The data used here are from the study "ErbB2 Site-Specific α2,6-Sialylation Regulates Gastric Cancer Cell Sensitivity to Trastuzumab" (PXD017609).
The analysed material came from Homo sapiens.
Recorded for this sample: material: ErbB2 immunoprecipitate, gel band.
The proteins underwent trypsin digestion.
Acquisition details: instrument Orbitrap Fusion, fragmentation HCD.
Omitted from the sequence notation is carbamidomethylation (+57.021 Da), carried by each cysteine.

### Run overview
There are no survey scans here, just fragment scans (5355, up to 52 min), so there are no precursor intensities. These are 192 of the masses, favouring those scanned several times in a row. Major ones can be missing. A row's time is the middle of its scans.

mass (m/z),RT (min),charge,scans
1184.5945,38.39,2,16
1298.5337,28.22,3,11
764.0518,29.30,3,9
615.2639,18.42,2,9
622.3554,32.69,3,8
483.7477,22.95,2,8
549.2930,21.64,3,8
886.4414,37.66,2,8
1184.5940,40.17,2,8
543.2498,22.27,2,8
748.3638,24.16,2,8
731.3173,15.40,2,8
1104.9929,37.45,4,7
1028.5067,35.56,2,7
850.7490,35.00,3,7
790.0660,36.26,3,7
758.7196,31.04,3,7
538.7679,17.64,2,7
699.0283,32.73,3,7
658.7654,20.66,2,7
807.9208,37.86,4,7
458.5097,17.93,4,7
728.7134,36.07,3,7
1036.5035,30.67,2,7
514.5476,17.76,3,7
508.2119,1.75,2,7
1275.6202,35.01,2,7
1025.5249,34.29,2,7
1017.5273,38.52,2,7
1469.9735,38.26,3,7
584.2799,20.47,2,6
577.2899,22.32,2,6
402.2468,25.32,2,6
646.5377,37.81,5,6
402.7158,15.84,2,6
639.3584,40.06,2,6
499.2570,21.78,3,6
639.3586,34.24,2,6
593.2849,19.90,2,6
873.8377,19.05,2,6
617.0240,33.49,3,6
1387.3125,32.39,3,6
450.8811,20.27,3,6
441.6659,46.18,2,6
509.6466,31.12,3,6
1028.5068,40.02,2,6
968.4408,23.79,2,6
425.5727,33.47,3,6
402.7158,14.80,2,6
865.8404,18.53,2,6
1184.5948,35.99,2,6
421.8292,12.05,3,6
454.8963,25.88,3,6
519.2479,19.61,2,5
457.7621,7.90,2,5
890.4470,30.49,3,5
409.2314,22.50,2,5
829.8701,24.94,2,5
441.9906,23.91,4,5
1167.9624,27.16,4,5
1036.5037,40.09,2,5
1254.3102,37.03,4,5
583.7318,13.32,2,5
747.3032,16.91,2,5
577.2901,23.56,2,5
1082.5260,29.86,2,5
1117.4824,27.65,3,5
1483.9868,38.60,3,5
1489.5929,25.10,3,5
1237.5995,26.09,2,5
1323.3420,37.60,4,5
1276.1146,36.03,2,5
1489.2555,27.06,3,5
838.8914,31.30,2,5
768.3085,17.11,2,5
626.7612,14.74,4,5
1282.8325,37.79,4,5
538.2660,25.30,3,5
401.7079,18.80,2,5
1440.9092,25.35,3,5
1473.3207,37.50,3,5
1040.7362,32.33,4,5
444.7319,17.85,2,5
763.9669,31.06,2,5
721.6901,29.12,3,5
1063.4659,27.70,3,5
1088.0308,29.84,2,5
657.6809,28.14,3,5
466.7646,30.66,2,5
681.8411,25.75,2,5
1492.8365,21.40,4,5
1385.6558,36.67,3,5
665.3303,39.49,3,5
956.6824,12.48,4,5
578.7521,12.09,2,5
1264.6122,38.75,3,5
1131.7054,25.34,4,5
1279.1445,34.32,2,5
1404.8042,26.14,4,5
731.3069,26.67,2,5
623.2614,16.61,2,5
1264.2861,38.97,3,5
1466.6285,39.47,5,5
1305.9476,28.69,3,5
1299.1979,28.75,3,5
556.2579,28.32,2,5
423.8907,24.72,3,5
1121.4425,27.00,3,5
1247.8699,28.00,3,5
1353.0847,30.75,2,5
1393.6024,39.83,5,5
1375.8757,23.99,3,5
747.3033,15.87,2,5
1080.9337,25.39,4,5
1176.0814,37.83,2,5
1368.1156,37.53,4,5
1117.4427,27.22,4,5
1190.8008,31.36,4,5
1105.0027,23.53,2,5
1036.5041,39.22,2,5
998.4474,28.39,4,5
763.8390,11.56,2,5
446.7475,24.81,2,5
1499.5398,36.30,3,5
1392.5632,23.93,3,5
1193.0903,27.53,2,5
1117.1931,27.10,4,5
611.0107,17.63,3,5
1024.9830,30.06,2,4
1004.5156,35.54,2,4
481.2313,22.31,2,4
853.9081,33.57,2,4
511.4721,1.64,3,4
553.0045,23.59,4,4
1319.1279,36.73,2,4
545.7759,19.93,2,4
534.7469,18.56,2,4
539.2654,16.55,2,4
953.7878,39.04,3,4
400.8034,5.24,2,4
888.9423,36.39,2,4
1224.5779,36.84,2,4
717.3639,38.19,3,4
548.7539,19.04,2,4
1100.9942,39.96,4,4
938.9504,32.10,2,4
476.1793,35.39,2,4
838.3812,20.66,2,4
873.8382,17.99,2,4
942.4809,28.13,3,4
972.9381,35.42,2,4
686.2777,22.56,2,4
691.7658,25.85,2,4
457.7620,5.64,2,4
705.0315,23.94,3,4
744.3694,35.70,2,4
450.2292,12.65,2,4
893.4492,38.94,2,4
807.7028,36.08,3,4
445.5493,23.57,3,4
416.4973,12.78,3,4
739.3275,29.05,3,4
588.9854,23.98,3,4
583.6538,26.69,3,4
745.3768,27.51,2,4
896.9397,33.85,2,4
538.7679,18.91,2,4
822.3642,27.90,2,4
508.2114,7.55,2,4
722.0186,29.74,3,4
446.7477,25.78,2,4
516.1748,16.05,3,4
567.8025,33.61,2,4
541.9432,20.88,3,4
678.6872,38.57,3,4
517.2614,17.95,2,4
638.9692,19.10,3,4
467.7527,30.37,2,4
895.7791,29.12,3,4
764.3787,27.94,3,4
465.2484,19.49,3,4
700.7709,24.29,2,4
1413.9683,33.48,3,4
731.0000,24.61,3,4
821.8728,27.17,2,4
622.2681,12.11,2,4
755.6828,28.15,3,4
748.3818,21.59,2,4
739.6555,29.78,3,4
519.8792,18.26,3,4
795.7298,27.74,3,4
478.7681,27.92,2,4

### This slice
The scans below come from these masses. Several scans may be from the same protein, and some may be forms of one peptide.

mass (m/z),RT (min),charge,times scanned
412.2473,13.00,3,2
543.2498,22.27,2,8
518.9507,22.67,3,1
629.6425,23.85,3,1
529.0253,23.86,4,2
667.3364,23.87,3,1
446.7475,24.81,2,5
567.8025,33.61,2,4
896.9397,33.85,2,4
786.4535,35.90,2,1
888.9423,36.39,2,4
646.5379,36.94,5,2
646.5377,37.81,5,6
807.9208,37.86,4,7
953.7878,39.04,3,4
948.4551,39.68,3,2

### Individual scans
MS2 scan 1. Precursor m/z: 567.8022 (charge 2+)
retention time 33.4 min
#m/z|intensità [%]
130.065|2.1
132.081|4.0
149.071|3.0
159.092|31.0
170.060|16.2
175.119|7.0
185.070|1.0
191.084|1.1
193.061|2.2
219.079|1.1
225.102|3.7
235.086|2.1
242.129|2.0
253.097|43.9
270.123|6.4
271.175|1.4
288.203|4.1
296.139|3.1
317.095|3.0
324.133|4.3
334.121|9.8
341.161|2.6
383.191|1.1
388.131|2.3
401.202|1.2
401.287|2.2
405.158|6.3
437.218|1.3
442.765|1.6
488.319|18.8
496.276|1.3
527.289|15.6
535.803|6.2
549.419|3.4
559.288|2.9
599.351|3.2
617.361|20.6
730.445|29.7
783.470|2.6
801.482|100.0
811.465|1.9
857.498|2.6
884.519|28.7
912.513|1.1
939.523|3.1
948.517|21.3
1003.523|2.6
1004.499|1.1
Best candidate: WM(+15.99)ALESILR
P(correct): 0.99
Protein: Receptor tyrosine-protein kinase erbB-2 (ERBB2, P04626)
Fragment annotation:
ion	m/z
immonium W	159.092
y1	175.119
int(M(+15.99)A-CO)	191.084
int(M(+15.99)A)	219.079
b2-CH4SO	270.123
y2-NH3	271.175
y2	288.203
b2	334.121
b3-CH4SO	341.161
int(ALES)	401.202
y3	401.287
b3	405.158
y4	488.319
p-CH4SO 2+	535.803
p-NH3 2+	559.288
y5-H2O	599.351
y5	617.361
y6	730.445
y7-H2O	783.470
y7	801.482
y8-CH4SO	884.519
y8	948.517

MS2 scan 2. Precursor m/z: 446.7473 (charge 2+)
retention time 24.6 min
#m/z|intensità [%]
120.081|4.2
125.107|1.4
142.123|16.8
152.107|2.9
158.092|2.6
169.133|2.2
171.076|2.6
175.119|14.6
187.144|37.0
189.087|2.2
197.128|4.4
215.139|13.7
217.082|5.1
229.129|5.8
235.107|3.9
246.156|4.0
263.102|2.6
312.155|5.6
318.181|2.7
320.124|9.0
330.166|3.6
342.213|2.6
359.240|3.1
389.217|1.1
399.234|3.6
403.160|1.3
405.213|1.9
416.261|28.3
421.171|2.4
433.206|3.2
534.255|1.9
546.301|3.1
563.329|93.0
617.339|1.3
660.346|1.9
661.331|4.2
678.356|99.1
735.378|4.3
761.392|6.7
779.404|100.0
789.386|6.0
Best candidate: ITDFGLAR
P(correct): 0.99
Protein: Receptor tyrosine-protein kinase erbB-2 (ERBB2, P04626) (or a close relative)
Fragment annotation:
ion	m/z
immonium F	120.081
y1-NH3	158.092
y1	175.119
a2	187.144
int(TD-CO)	189.087
b2-H2O	197.128
b2	215.139
int(TD)	217.082
y2-NH3	229.129
int(DF-CO)	235.107
y2	246.156
int(DF)	263.102
b3-H2O	312.155
int(FGL)	318.181
int(DFG)	320.124
b3	330.166
y3-NH3	342.213
y3	359.240
int(FGLA)	389.217
y4-NH3	399.234
y4	416.261
int(TDFG)	421.171
int(DFGL)	433.206
b5	534.255
y5-NH3	546.301
y5	563.329
y6-H2O	660.346
y6-NH3	661.331
y6	678.356
y7-H2O	761.392
y7	779.404

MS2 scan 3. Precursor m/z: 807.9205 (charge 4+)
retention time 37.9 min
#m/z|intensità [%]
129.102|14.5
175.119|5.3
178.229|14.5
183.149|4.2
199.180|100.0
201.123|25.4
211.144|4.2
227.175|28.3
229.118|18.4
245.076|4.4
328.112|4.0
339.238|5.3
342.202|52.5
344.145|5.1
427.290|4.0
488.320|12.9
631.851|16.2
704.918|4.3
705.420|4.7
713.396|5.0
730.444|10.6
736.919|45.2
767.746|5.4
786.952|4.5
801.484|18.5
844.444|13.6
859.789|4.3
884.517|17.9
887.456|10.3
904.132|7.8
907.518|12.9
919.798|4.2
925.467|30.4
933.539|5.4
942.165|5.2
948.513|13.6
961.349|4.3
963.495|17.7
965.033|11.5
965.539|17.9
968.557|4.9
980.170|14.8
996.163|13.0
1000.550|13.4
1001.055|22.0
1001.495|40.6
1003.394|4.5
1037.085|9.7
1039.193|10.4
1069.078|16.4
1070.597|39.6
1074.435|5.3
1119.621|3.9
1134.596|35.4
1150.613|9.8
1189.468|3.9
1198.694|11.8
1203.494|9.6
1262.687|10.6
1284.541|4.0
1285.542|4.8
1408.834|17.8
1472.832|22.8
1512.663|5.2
Compared with scan 1, this peptide measures about 2094.06 Da heavier. Shared peaks include scan 1's y1, y4, y6, y7 and y8.
Best candidate: LLDIDETEYHADGGKVPIKWM(+15.99)ALESILR
P(correct): 0.99
Protein: Receptor tyrosine-protein kinase erbB-2 (ERBB2, P04626)
Fragment annotation:
ion	m/z
y1	175.119
int(PI-CO)	183.149
a2	199.180
int(SI)	201.123
int(PI)	211.144
b2	227.175
int(LD)	229.118
int(DE)	245.076
int(PIK)	339.238
b3	342.202
int(DID)	344.145
y4	488.320
y10 2+	631.851
y12-CH4SO 2+	704.918
y12-CH4SO 2+ isotope	705.420
y6	730.444
y12 2+	736.919
y7	801.484
y8-CH4SO	884.517
y16 2+	907.518
y24 3+	925.467
y8	948.513
y17 2+	965.033
y17 2+ isotope	965.539
y18-CH4SO 2+	968.557
y18 2+	1000.550
y18 2+ isotope	1001.055
y26 3+	1001.495
y19-CH4SO 2+	1037.085
y27 3+	1039.193
y19 2+	1069.078
y9-CH4SO	1070.597
y9	1134.596
y20 2+	1150.613
y10-CH4SO	1198.694
y10	1262.687
y12-CH4SO	1408.834
y12	1472.832

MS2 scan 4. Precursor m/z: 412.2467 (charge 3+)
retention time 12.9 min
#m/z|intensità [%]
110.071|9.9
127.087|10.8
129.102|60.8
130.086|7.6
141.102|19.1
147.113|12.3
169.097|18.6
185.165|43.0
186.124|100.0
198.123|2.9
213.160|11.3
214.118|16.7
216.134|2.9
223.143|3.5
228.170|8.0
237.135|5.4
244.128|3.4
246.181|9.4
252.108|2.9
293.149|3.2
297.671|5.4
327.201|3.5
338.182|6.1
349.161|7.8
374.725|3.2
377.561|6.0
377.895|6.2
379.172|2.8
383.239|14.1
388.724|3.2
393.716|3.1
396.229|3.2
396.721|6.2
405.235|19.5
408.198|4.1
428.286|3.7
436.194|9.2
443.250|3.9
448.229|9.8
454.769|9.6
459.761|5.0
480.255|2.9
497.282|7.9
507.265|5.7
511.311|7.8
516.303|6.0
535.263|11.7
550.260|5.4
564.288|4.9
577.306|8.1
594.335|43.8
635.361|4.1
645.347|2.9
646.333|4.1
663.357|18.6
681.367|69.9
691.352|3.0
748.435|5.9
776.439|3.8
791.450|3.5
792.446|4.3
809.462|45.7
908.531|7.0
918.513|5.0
Best candidate: NVLVKSPNHVK
P(correct): 0.99
Protein: Receptor tyrosine-protein kinase erbB-2 (ERBB2, P04626) (or a close relative)
Fragment annotation:
ion	m/z
immonium H	110.071
y1-H2O	129.102
y1-NH3	130.086
y1	147.113
int(VL-CO)	185.165
a2	186.124
int(KS-H2O)	198.123
int(VL)	213.160
b2	214.118
int(KS)	216.134
y2-H2O	228.170
int(HV)	237.135
y2	246.181
int(NH)	252.108
y5 2+	297.671
b3	327.201
int(PNH)	349.161
y3	383.239
y7-H2O 2+	396.229
y7-NH3 2+	396.721
y7 2+	405.235
int(LVKS)	428.286
int(SPNH)	436.194
int(PNHV)	448.229
y8 2+	454.769
y4-NH3	480.255
y4	497.282
y9 2+	511.311
y5-NH3	577.306
y5	594.335
y6-H2O	663.357
y6	681.367
y7-H2O	791.450
y7	809.462
y8	908.531

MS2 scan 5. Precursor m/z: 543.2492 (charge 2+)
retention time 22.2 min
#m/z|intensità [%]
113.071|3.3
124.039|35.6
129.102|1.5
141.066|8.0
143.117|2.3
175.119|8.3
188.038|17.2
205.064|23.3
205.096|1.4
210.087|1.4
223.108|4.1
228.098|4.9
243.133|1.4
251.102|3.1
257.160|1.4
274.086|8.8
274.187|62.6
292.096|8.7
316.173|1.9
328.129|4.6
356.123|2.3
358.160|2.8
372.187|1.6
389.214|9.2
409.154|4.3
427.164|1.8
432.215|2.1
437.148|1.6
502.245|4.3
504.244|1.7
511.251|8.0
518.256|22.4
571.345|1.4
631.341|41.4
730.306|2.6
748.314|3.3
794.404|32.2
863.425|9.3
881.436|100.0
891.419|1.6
Best candidate: GM(+15.99)SYLEDVR
P(correct): 0.99
Protein: Receptor tyrosine-protein kinase erbB-2 (ERBB2, P04626)
Fragment annotation:
ion	m/z
b2-CH4SO	141.066
y1	175.119
b2	205.064
int(SY-CO)	223.108
b3-CH4SO	228.098
int(LE)	243.133
int(SY)	251.102
y2-NH3	257.160
b3-H2O	274.086
y2	274.187
b3	292.096
y5 2+	316.173
int(LED)	358.160
y3-NH3	372.187
y3	389.214
y7-H2O 2+	432.215
b4-H2O	437.148
b5-CH4SO	504.244
p-CH4SO 2+	511.251
y4	518.256
y5	631.341
b7-CH4SO	748.314
y6	794.404
y7-H2O	863.425
y7	881.436

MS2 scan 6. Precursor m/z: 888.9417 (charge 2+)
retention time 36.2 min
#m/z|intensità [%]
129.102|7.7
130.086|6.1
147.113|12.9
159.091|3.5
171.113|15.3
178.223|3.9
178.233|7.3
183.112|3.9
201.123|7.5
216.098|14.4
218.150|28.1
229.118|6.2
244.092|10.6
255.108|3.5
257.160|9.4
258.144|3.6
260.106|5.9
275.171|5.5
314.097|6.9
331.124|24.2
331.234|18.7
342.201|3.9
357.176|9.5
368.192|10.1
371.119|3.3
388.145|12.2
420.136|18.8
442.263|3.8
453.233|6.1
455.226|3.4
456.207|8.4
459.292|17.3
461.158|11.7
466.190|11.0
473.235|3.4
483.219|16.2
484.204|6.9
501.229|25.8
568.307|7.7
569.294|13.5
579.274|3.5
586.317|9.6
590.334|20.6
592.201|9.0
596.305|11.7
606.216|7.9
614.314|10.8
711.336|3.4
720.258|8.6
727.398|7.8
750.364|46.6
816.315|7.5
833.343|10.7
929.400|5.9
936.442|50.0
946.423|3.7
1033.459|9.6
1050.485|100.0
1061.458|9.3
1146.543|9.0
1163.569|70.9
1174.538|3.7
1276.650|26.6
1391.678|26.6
Best candidate: LGSQDLLNWCMQIAK
P(correct): 0.99
Protein: Receptor tyrosine-protein kinase erbB-2 (ERBB2, P04626)
Fragment annotation:
ion	m/z
y1-H2O	129.102
y1-NH3	130.086
y1	147.113
immonium W	159.091
b2	171.113
y2-NH3	201.123
int(SQ)	216.098
y2	218.150
int(DL)	229.118
int(QD)	244.092
b3	258.144
int(MQ)	260.106
int(SQD)	331.124
y3	331.234
int(DLL)	342.201
int(QDL)	357.176
b4-H2O	368.192
int(GSQD)	388.145
int(CMQ)	420.136
y4-NH3	442.263
y4	459.292
int(NWC)	461.158
a5	473.235
b5-H2O	483.219
b5-NH3	484.204
b5	501.229
a6	586.317
y5	590.334
int(NWCM)	592.201
b6-H2O	596.305
int(WCMQ)	606.216
b6	614.314
b7	727.398
y6	750.364
y7	936.442
y8-NH3	1033.459
y8	1050.485
y9-NH3	1146.543
y9	1163.569
y10	1276.650
y11	1391.678

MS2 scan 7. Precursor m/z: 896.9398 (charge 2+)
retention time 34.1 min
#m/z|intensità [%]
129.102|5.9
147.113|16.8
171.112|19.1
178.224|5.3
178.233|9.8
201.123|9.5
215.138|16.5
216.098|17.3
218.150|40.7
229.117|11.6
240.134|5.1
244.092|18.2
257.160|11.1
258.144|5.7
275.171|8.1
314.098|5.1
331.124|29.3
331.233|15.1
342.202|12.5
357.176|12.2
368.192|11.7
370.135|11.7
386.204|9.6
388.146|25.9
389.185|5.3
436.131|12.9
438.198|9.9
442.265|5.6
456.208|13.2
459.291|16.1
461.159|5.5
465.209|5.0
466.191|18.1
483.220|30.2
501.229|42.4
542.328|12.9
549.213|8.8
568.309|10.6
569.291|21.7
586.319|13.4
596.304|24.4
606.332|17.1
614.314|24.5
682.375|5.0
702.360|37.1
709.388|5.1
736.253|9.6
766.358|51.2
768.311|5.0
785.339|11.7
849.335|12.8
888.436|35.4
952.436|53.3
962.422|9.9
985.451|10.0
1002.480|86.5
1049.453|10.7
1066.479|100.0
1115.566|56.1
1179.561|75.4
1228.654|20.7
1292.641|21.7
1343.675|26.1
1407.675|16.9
Relative to scan 6, the neutral mass is about 16.00 Da heavier. Recurring here: scan 6's b2, b3, b5, b6, y1, y2, y3 and y4. Shifted by that mass: scan 6's y5 to 606.332, y6 to 766.358, y7 to 952.436, y8 to 1066.479, y9 to 1179.561.
Best candidate: LGSQDLLNWCM(+15.99)QIAK
P(correct): 0.99
Protein: Receptor tyrosine-protein kinase erbB-2 (ERBB2, P04626)
Fragment annotation:
ion	m/z
y1-H2O	129.102
y1	147.113
b2	171.112
y2-NH3	201.123
int(SQ)	216.098
y2	218.150
int(DL)	229.117
b3-H2O	240.134
int(QD)	244.092
b3	258.144
int(SQD)	331.124
y3	331.233
int(DLL)	342.202
int(QDL)	357.176
b4-H2O	368.192
b4	386.204
int(GSQD)	388.146
int(M(+15.99)QI)	389.185
int(CM(+15.99)Q)	436.131
y4-NH3	442.265
y4	459.291
int(NWC)	461.159
b5-H2O	483.220
b5	501.229
y5-CH4SO	542.328
int(CM(+15.99)QI)	549.213
a6	586.319
b6-H2O	596.304
y5	606.332
b6	614.314
y6-CH4SO	702.360
b7-H2O	709.388
y6	766.358
y7-CH4SO	888.436
y7	952.436
y8-CH4SO	1002.480
y8-NH3	1049.453
y8	1066.479
y9-CH4SO	1115.566
y9	1179.561
y10-CH4SO	1228.654
y10	1292.641
y11-CH4SO	1343.675
y11	1407.675

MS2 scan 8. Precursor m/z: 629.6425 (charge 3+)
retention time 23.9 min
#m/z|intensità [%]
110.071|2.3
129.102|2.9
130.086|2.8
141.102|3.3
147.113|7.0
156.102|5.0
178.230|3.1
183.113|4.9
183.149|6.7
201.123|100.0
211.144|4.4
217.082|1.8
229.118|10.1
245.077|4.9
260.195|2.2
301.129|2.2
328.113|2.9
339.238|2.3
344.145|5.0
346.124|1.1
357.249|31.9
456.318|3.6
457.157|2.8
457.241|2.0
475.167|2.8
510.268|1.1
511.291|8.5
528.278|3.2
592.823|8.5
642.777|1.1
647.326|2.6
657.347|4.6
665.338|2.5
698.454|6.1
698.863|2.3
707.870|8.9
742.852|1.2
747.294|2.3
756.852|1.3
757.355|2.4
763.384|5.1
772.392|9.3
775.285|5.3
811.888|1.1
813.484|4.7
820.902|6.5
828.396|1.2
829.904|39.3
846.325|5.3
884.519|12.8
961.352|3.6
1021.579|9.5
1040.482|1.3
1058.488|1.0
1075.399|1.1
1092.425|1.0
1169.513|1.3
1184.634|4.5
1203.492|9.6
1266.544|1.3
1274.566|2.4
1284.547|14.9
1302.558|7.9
Best candidate: DIDETEYHADGGKVPIK
P(correct): 0.99
Protein: Receptor tyrosine-protein kinase erbB-2 (ERBB2, P04626)
Fragment annotation:
ion	m/z
immonium H	110.071
y1-H2O	129.102
y1-NH3	130.086
y1	147.113
int(PI-CO)	183.149
a2	201.123
int(PI)	211.144
int(DE-CO)	217.082
b2	229.118
int(DE)	245.077
y2	260.195
int(YH)	301.129
int(DET-H2O)	328.113
y3-H2O	339.238
b3	344.145
int(DET)	346.124
y3	357.249
y4	456.318
int(DETE)	475.167
y10 2+	511.291
y11 2+	592.823
y12 2+	657.347
y7	698.454
y13-H2O 2+	698.863
y13 2+	707.870
y14-H2O 2+	763.384
y14 2+	772.392
y8	813.484
y15-H2O 2+	820.902
y15 2+	829.904
y9	884.519
y10	1021.579
y11	1184.634

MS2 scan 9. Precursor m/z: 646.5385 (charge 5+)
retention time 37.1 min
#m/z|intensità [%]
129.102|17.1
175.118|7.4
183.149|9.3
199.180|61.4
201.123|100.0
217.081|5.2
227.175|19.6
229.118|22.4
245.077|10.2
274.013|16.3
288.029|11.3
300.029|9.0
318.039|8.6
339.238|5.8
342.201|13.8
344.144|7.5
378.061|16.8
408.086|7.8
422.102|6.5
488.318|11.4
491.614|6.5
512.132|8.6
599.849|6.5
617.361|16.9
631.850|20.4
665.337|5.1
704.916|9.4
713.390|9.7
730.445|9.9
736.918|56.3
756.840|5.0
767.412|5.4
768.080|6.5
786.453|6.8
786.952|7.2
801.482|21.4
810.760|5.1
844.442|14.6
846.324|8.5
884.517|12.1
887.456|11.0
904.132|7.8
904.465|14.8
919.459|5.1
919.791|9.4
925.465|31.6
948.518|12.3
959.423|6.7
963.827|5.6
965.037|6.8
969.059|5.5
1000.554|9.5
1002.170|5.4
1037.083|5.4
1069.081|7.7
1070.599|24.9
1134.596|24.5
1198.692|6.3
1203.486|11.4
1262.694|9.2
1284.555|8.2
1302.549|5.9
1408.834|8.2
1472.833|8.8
Same neutral mass as scan 3, at another charge. Shared peaks include scan 3's y10, y10 2+, y12, y12 2+, y17 2+, y18 2+, y19 2+ and y24 3+.
Best candidate: LLDIDETEYHADGGKVPIKWM(+15.99)ALESILR
P(correct): 0.99
Protein: Receptor tyrosine-protein kinase erbB-2 (ERBB2, P04626)
Fragment annotation:
ion	m/z
y1	175.118
a2	199.180
int(SI)	201.123
int(ES)	217.081
b2	227.175
int(LD)	229.118
int(DE)	245.077
int(PIK)	339.238
b3	342.201
int(DID)	344.144
y4	488.318
y12 3+	491.614
y10-CH4SO 2+	599.849
y5	617.361
y10 2+	631.850
y12-CH4SO 2+	704.916
y6	730.445
y12 2+	736.918
y20 3+	767.412
y13 2+	786.453
y13 2+ isotope	786.952
y7	801.482
y8-CH4SO	884.517
y24 3+	925.465
y8	948.518
y17 2+	965.037
y18 2+	1000.554
y19-CH4SO 2+	1037.083
y19 2+	1069.081
y9-CH4SO	1070.599
y9	1134.596
y10-CH4SO	1198.692
y10	1262.694
y12-CH4SO	1408.834
y12	1472.833

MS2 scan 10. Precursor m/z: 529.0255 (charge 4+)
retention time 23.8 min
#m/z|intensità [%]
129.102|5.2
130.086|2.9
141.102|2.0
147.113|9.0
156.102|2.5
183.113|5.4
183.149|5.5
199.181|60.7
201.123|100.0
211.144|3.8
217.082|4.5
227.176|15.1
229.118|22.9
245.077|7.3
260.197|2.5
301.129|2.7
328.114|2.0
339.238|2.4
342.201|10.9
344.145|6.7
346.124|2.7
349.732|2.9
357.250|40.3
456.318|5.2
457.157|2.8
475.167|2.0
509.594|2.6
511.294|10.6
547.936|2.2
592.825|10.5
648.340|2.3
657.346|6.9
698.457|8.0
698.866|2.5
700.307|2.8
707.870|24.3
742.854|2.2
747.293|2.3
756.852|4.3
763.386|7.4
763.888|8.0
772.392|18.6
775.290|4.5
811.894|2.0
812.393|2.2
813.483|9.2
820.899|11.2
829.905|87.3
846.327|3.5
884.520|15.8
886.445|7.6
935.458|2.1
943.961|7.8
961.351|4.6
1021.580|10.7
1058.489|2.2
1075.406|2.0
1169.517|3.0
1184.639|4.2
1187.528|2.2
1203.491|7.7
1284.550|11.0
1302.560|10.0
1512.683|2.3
Compared with scan 8, this peptide measures about 226.17 Da heavier. Shared peaks include scan 8's y10, y10 2+, y11, y11 2+, y12 2+, y13 2+, y14 2+ and y15 2+.
Best candidate: LLDIDETEYHADGGKVPIK
P(correct): 0.99
Protein: Receptor tyrosine-protein kinase erbB-2 (ERBB2, P04626)
Fragment annotation:
ion	m/z
y1-H2O	129.102
y1-NH3	130.086
y1	147.113
int(PI-CO)	183.149
a2	199.181
int(LD-CO)	201.123
int(PI)	211.144
int(DE-CO)	217.082
b2	227.176
int(LD)	229.118
int(DE)	245.077
y2	260.197
int(YH)	301.129
int(DET-H2O)	328.114
y3-H2O	339.238
b3	342.201
int(DID)	344.145
int(DET)	346.124
y7 2+	349.732
y3	357.250
y4	456.318
int(DETE)	475.167
y10 2+	511.294
y11 2+	592.825
y12-H2O 2+	648.340
y12 2+	657.346
y7	698.457
y13-H2O 2+	698.866
y13 2+	707.870
y14-H2O 2+	763.386
y14-H2O 2+ isotope	763.888
y14 2+	772.392
y8	813.483
y15-H2O 2+	820.899
y15 2+	829.905
y9	884.520
y16 2+	886.445
y17 2+	943.961
y10	1021.580
y11	1184.639

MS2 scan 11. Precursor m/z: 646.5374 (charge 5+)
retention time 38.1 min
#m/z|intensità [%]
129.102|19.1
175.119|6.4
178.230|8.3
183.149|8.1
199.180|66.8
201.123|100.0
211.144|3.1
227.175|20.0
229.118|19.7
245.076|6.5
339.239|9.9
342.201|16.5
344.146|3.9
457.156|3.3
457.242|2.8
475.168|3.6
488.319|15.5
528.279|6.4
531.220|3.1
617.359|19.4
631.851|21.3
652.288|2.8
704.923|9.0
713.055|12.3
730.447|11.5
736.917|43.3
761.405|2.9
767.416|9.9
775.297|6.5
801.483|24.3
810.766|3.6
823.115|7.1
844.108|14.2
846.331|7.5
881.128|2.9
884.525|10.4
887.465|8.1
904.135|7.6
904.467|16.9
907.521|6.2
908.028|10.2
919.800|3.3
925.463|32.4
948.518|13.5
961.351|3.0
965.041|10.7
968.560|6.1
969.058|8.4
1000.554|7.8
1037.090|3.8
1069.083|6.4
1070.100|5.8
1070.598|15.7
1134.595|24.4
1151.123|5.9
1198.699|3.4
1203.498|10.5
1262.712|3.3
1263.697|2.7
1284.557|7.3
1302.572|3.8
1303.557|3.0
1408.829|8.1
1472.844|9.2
Same neutral mass as scan 3, at another charge and at about the same time. Recurring here: scan 3's y10 2+, y12, y12 2+, y16 2+, y17 2+, y18 2+, y19 2+ and y24 3+.
Best candidate: LLDIDETEYHADGGKVPIKWM(+15.99)ALESILR
P(correct): 0.99
Protein: Receptor tyrosine-protein kinase erbB-2 (ERBB2, P04626)
Fragment annotation:
ion	m/z
y1	175.119
int(PI-CO)	183.149
a2	199.180
int(SI)	201.123
int(PI)	211.144
b2	227.175
int(LD)	229.118
int(DE)	245.076
int(PIK)	339.239
b3	342.201
int(DID)	344.146
int(DETE)	475.168
y4	488.319
int(TEYH)	531.220
y5	617.359
y10 2+	631.851
y12-CH4SO 2+	704.923
y19 3+	713.055
y6	730.447
y12 2+	736.917
y20 3+	767.416
y7	801.483
y22 3+	844.108
y8-CH4SO	884.525
y16 2+	907.521
y16 2+ isotope	908.028
y24 3+	925.463
y8	948.518
y17 2+	965.041
y18-CH4SO 2+	968.560
y18-CH4SO 2+ isotope	969.058
y18 2+	1000.554
y19-CH4SO 2+	1037.090
y19 2+	1069.083
y9-CH4SO	1070.598
y9	1134.595
y10-CH4SO	1198.699
y12-CH4SO	1408.829
y12	1472.844

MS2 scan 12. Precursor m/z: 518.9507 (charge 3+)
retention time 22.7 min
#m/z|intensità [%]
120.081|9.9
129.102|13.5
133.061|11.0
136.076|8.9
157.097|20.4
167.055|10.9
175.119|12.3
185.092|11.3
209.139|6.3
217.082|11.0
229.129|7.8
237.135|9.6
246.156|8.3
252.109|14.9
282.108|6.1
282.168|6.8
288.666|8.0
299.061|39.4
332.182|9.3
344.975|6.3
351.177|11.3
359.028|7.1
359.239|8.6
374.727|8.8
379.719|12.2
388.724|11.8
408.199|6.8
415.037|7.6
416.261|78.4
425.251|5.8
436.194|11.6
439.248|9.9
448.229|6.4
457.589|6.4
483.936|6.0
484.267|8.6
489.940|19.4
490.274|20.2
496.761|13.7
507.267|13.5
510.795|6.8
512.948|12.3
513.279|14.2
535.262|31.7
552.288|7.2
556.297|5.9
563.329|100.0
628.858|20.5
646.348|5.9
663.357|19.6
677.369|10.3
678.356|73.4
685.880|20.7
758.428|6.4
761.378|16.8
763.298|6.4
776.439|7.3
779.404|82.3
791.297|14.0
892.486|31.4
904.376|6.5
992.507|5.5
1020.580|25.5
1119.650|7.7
Compared with scan 2, this peptide measures about 662.35 Da heavier. The peaks in common include that scan's y1, y2, y3, y4, y5, y6 and y7. Shifted by that mass: that scan's b3 to 992.507 (b9 here).
Best candidate: SPNHVKITDFGLAR
P(correct): 0.99
Protein: Receptor tyrosine-protein kinase erbB-2 (ERBB2, P04626) (or a close relative)
Fragment annotation:
ion	m/z
immonium F	120.081
a2	157.097
y1	175.119
b2	185.092
int(HV-CO)	209.139
int(TD)	217.082
y2-NH3	229.129
int(HV)	237.135
y2	246.156
int(NH)	252.109
b3-NH3	282.108
y5 2+	282.168
b6 2+	332.182
int(NHV)	351.177
y3	359.239
b7-H2O 2+	379.719
b7 2+	388.724
a4	408.199
y4	416.261
b4	436.194
b8 2+	439.248
int(PNHV)	448.229
y12 3+	457.589
y13 3+	489.940
y13 3+ isotope	490.274
b9 2+	496.761
a5	507.267
y9 2+	510.795
p-H2O 3+	512.948
p-NH3 3+	513.279
b5	535.262
y5	563.329
y11 2+	628.858
b12-H2O 2+	646.348
b6	663.357
y12-NH3 2+	677.369
y6	678.356
y12 2+	685.880
b7-H2O	758.428
b7	776.439
y7	779.404
y8	892.486
b9	992.507
y9	1020.580
y10	1119.650

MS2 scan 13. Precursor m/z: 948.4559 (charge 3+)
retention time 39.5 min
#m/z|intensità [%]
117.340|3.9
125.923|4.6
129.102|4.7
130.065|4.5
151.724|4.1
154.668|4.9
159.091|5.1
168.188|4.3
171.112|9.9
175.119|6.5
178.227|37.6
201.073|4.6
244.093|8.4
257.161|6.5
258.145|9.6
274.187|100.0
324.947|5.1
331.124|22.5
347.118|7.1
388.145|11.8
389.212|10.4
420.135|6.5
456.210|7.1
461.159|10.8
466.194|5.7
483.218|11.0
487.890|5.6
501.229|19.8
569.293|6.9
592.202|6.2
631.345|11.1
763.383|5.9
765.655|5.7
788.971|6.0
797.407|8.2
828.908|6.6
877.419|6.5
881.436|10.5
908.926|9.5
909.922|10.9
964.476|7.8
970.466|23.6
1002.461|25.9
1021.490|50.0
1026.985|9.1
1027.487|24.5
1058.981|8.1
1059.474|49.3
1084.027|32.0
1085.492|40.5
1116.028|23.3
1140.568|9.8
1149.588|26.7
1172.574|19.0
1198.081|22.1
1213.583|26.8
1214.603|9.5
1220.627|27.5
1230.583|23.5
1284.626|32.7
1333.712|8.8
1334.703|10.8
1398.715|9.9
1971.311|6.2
Relative to scan 7, this peptide measures about 1050.48 Da heavier. Shared peaks include scan 7's b2, b3 and b5.
Best candidate: LGSQDLLNWCMQIAKGM(+15.99)SYLEDVR
P(correct): 0.99
Protein: Receptor tyrosine-protein kinase erbB-2 (ERBB2, P04626)
Fragment annotation:
ion	m/z
immonium W	159.091
b2	171.112
y1	175.119
y2-NH3	257.161
b3	258.145
y2	274.187
int(SQD)	331.124
int(GSQD)	388.145
y3	389.212
int(CMQ)	420.135
int(NWC)	461.159
b5-H2O	483.218
b5	501.229
int(NWCM)	592.202
y5	631.345
y13 2+	763.383
y14 2+	828.908
y7	881.436
y15 2+	908.926
y8-CH4SO	964.476
y9-CH4SO	1021.490
y17-CH4SO 2+	1026.985
y17 2+	1058.981
y9	1085.492
y10-CH4SO	1149.588
y10	1213.583
y11-CH4SO	1220.627
y11	1284.626
y12-CH4SO	1333.712

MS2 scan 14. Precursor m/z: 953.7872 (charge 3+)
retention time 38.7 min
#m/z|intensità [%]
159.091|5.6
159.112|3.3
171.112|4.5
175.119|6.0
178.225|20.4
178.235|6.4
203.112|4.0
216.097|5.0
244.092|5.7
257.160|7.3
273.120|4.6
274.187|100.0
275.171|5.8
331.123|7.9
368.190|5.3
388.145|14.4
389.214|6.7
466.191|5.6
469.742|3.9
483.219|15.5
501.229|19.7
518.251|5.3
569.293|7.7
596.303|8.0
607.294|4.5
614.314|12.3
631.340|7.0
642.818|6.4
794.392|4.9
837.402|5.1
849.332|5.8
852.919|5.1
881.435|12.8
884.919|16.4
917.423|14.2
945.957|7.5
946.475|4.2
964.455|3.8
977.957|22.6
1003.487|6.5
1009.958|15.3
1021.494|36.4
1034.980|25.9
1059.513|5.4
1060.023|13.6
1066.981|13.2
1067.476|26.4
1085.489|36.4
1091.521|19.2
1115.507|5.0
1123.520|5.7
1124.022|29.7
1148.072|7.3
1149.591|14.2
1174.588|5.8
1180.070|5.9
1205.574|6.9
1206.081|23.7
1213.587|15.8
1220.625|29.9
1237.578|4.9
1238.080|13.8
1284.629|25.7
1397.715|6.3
Relative to scan 13, this peptide measures about 15.99 Da heavier. Shared peaks include scan 13's y1, y2, y3, y5, y7, y9, y10 and y11. Shifted by that mass, divided by the ion's charge: that scan's y17 2+ to 1066.981.
Best candidate: LGSQDLLNWCM(+15.99)QIAKGM(+15.99)SYLEDVR
P(correct): 0.98
Protein: Receptor tyrosine-protein kinase erbB-2 (ERBB2, P04626)
Fragment annotation:
ion	m/z
immonium W	159.091
b2	171.112
y1	175.119
int(SQ)	216.097
int(QD)	244.092
y2-NH3	257.160
int(GSQ)	273.120
y2	274.187
int(SQD)	331.123
b4-H2O	368.190
int(GSQD)	388.145
y3	389.214
b5-H2O	483.219
b5	501.229
y4	518.251
b6-H2O	596.303
y10 2+	607.294
b6	614.314
y5	631.340
y11 2+	642.818
y7	881.435
y16-CH4SO 2+	977.957
y16 2+	1009.958
y9-CH4SO	1021.494
y17-CH4SO 2+	1034.980
y17 2+	1066.981
y9-H2O	1067.476
y9	1085.489
y18-CH4SO 2+	1091.521
y18 2+	1123.520
y19-CH4SO 2+	1148.072
y10-CH4SO	1149.591
y19 2+	1180.070
y20-CH4SO 2+	1205.574
y10	1213.587
y11-CH4SO	1220.625
y20 2+	1237.578
y20 2+ isotope	1238.080
y11	1284.629
y12	1397.715

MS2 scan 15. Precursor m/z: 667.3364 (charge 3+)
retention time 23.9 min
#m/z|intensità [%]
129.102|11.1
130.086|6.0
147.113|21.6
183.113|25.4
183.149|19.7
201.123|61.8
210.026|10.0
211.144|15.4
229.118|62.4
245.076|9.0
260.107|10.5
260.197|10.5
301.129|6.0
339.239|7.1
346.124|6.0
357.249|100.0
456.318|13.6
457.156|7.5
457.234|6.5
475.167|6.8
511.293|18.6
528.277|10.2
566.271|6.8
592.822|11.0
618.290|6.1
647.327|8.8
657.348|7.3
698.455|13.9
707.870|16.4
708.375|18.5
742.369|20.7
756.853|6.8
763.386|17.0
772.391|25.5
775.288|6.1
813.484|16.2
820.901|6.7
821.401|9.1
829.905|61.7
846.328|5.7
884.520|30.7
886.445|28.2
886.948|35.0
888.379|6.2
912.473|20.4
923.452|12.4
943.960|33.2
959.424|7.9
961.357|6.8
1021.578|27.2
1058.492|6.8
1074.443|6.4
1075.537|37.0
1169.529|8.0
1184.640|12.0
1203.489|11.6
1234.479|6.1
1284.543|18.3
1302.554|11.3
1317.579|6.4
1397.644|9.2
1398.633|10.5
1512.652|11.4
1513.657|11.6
Compared with scan 8, the neutral mass is about 113.08 Da heavier. Shared peaks include that scan's y10, y10 2+, y11, y11 2+, y12 2+, y13 2+, y14 2+ and y15 2+. Moved by the same mass: scan 8's b3 to 457.234 (b4 here).
Best candidate: LDIDETEYHADGGKVPIK
P(correct): 0.99
Protein: Receptor tyrosine-protein kinase erbB-2 (ERBB2, P04626)
Fragment annotation:
ion	m/z
y1-H2O	129.102
y1-NH3	130.086
y1	147.113
int(PI-CO)	183.149
a2	201.123
int(PI)	211.144
b2	229.118
int(DE)	245.076
y2	260.197
int(YH)	301.129
y3-H2O	339.239
int(DET)	346.124
y3	357.249
y4	456.318
b4	457.234
int(DETE)	475.167
y10 2+	511.293
y11 2+	592.822
y12 2+	657.348
y7	698.455
y13 2+	707.870
y13 2+ isotope	708.375
y14-H2O 2+	763.386
y14 2+	772.391
y8	813.484
y15-H2O 2+	820.901
y15-H2O 2+ isotope	821.401
y15 2+	829.905
y9	884.520
y16 2+	886.445
y16 2+ isotope	886.948
y17 2+	943.960
y10	1021.578
y11	1184.640
b11-H2O	1284.543
b11	1302.554

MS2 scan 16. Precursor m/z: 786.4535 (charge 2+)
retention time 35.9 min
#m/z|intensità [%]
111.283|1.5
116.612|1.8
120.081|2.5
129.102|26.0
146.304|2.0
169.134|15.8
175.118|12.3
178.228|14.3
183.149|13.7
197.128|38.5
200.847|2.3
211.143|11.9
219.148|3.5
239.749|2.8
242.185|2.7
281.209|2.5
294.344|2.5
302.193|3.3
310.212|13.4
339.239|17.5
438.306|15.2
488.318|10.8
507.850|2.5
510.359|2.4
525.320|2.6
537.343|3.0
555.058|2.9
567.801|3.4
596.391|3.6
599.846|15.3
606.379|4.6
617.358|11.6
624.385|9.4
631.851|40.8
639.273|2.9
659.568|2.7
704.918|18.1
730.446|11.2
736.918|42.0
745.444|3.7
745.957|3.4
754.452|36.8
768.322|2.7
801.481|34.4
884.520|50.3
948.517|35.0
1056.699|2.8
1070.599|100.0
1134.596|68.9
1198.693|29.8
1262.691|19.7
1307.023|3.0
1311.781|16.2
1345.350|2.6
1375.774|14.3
Relative to scan 1, this peptide measures about 437.30 Da heavier. The peaks in common include that scan's y1, y4, y5, y6, y7 and y8.
Best candidate: VPIKWM(+15.99)ALESILR
P(correct): 0.99
Protein: Receptor tyrosine-protein kinase erbB-2 (ERBB2, P04626)
Fragment annotation:
ion	m/z
a2	169.134
y1	175.118
int(PI-CO)	183.149
b2	197.128
int(PI)	211.143
int(IK)	242.185
b3	310.212
int(PIK)	339.239
b4	438.306
y4	488.318
int(PIKW)	525.320
y9 2+	567.801
a5	596.391
y10-CH4SO 2+	599.846
b5-H2O	606.379
y5	617.358
b5	624.385
y10 2+	631.851
y12-CH4SO 2+	704.918
y6	730.446
y12 2+	736.918
p-CH4SO 2+	754.452
y7	801.481
y8-CH4SO	884.520
y8	948.517
y9-CH4SO	1070.599
y9	1134.596
y10-CH4SO	1198.693
y10	1262.691
y11-CH4SO	1311.781
y11	1375.774

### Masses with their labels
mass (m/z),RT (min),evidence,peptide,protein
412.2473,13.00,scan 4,NVLVKSPNHVK,ERBB2 (or a close relative)
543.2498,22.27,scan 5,GM(+15.99)SYLEDVR,ERBB2
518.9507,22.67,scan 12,SPNHVKITDFGLAR,ERBB2 (or a close relative)
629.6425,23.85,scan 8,DIDETEYHADGGKVPIK,ERBB2
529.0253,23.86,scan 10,LLDIDETEYHADGGKVPIK,ERBB2
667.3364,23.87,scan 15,LDIDETEYHADGGKVPIK,ERBB2
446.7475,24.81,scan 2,ITDFGLAR,ERBB2 (or a close relative)
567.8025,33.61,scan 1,WM(+15.99)ALESILR,ERBB2
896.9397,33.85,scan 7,LGSQDLLNWCM(+15.99)QIAK,ERBB2
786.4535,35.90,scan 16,VPIKWM(+15.99)ALESILR,ERBB2
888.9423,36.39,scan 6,LGSQDLLNWCMQIAK,ERBB2
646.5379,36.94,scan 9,LLDIDETEYHADGGKVPIKWM(+15.99)ALESILR,ERBB2
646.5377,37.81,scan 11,LLDIDETEYHADGGKVPIKWM(+15.99)ALESILR,ERBB2
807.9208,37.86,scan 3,LLDIDETEYHADGGKVPIKWM(+15.99)ALESILR,ERBB2
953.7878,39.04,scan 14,LGSQDLLNWCM(+15.99)QIAKGM(+15.99)SYLEDVR,ERBB2
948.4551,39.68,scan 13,LGSQDLLNWCMQIAKGM(+15.99)SYLEDVR,ERBB2

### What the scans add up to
- Scans 1, 2, 3, 4, 5, 6, 7, 8, 9, 10, 11, 12, 13, 14, 15 and 16: 12 peptides of Receptor tyrosine-protein kinase erbB-2 (ERBB2, P04626). These scans cover residues 817-840 and 850-896 of its 1255 residues. 3 of the peptides could also come from a close relative.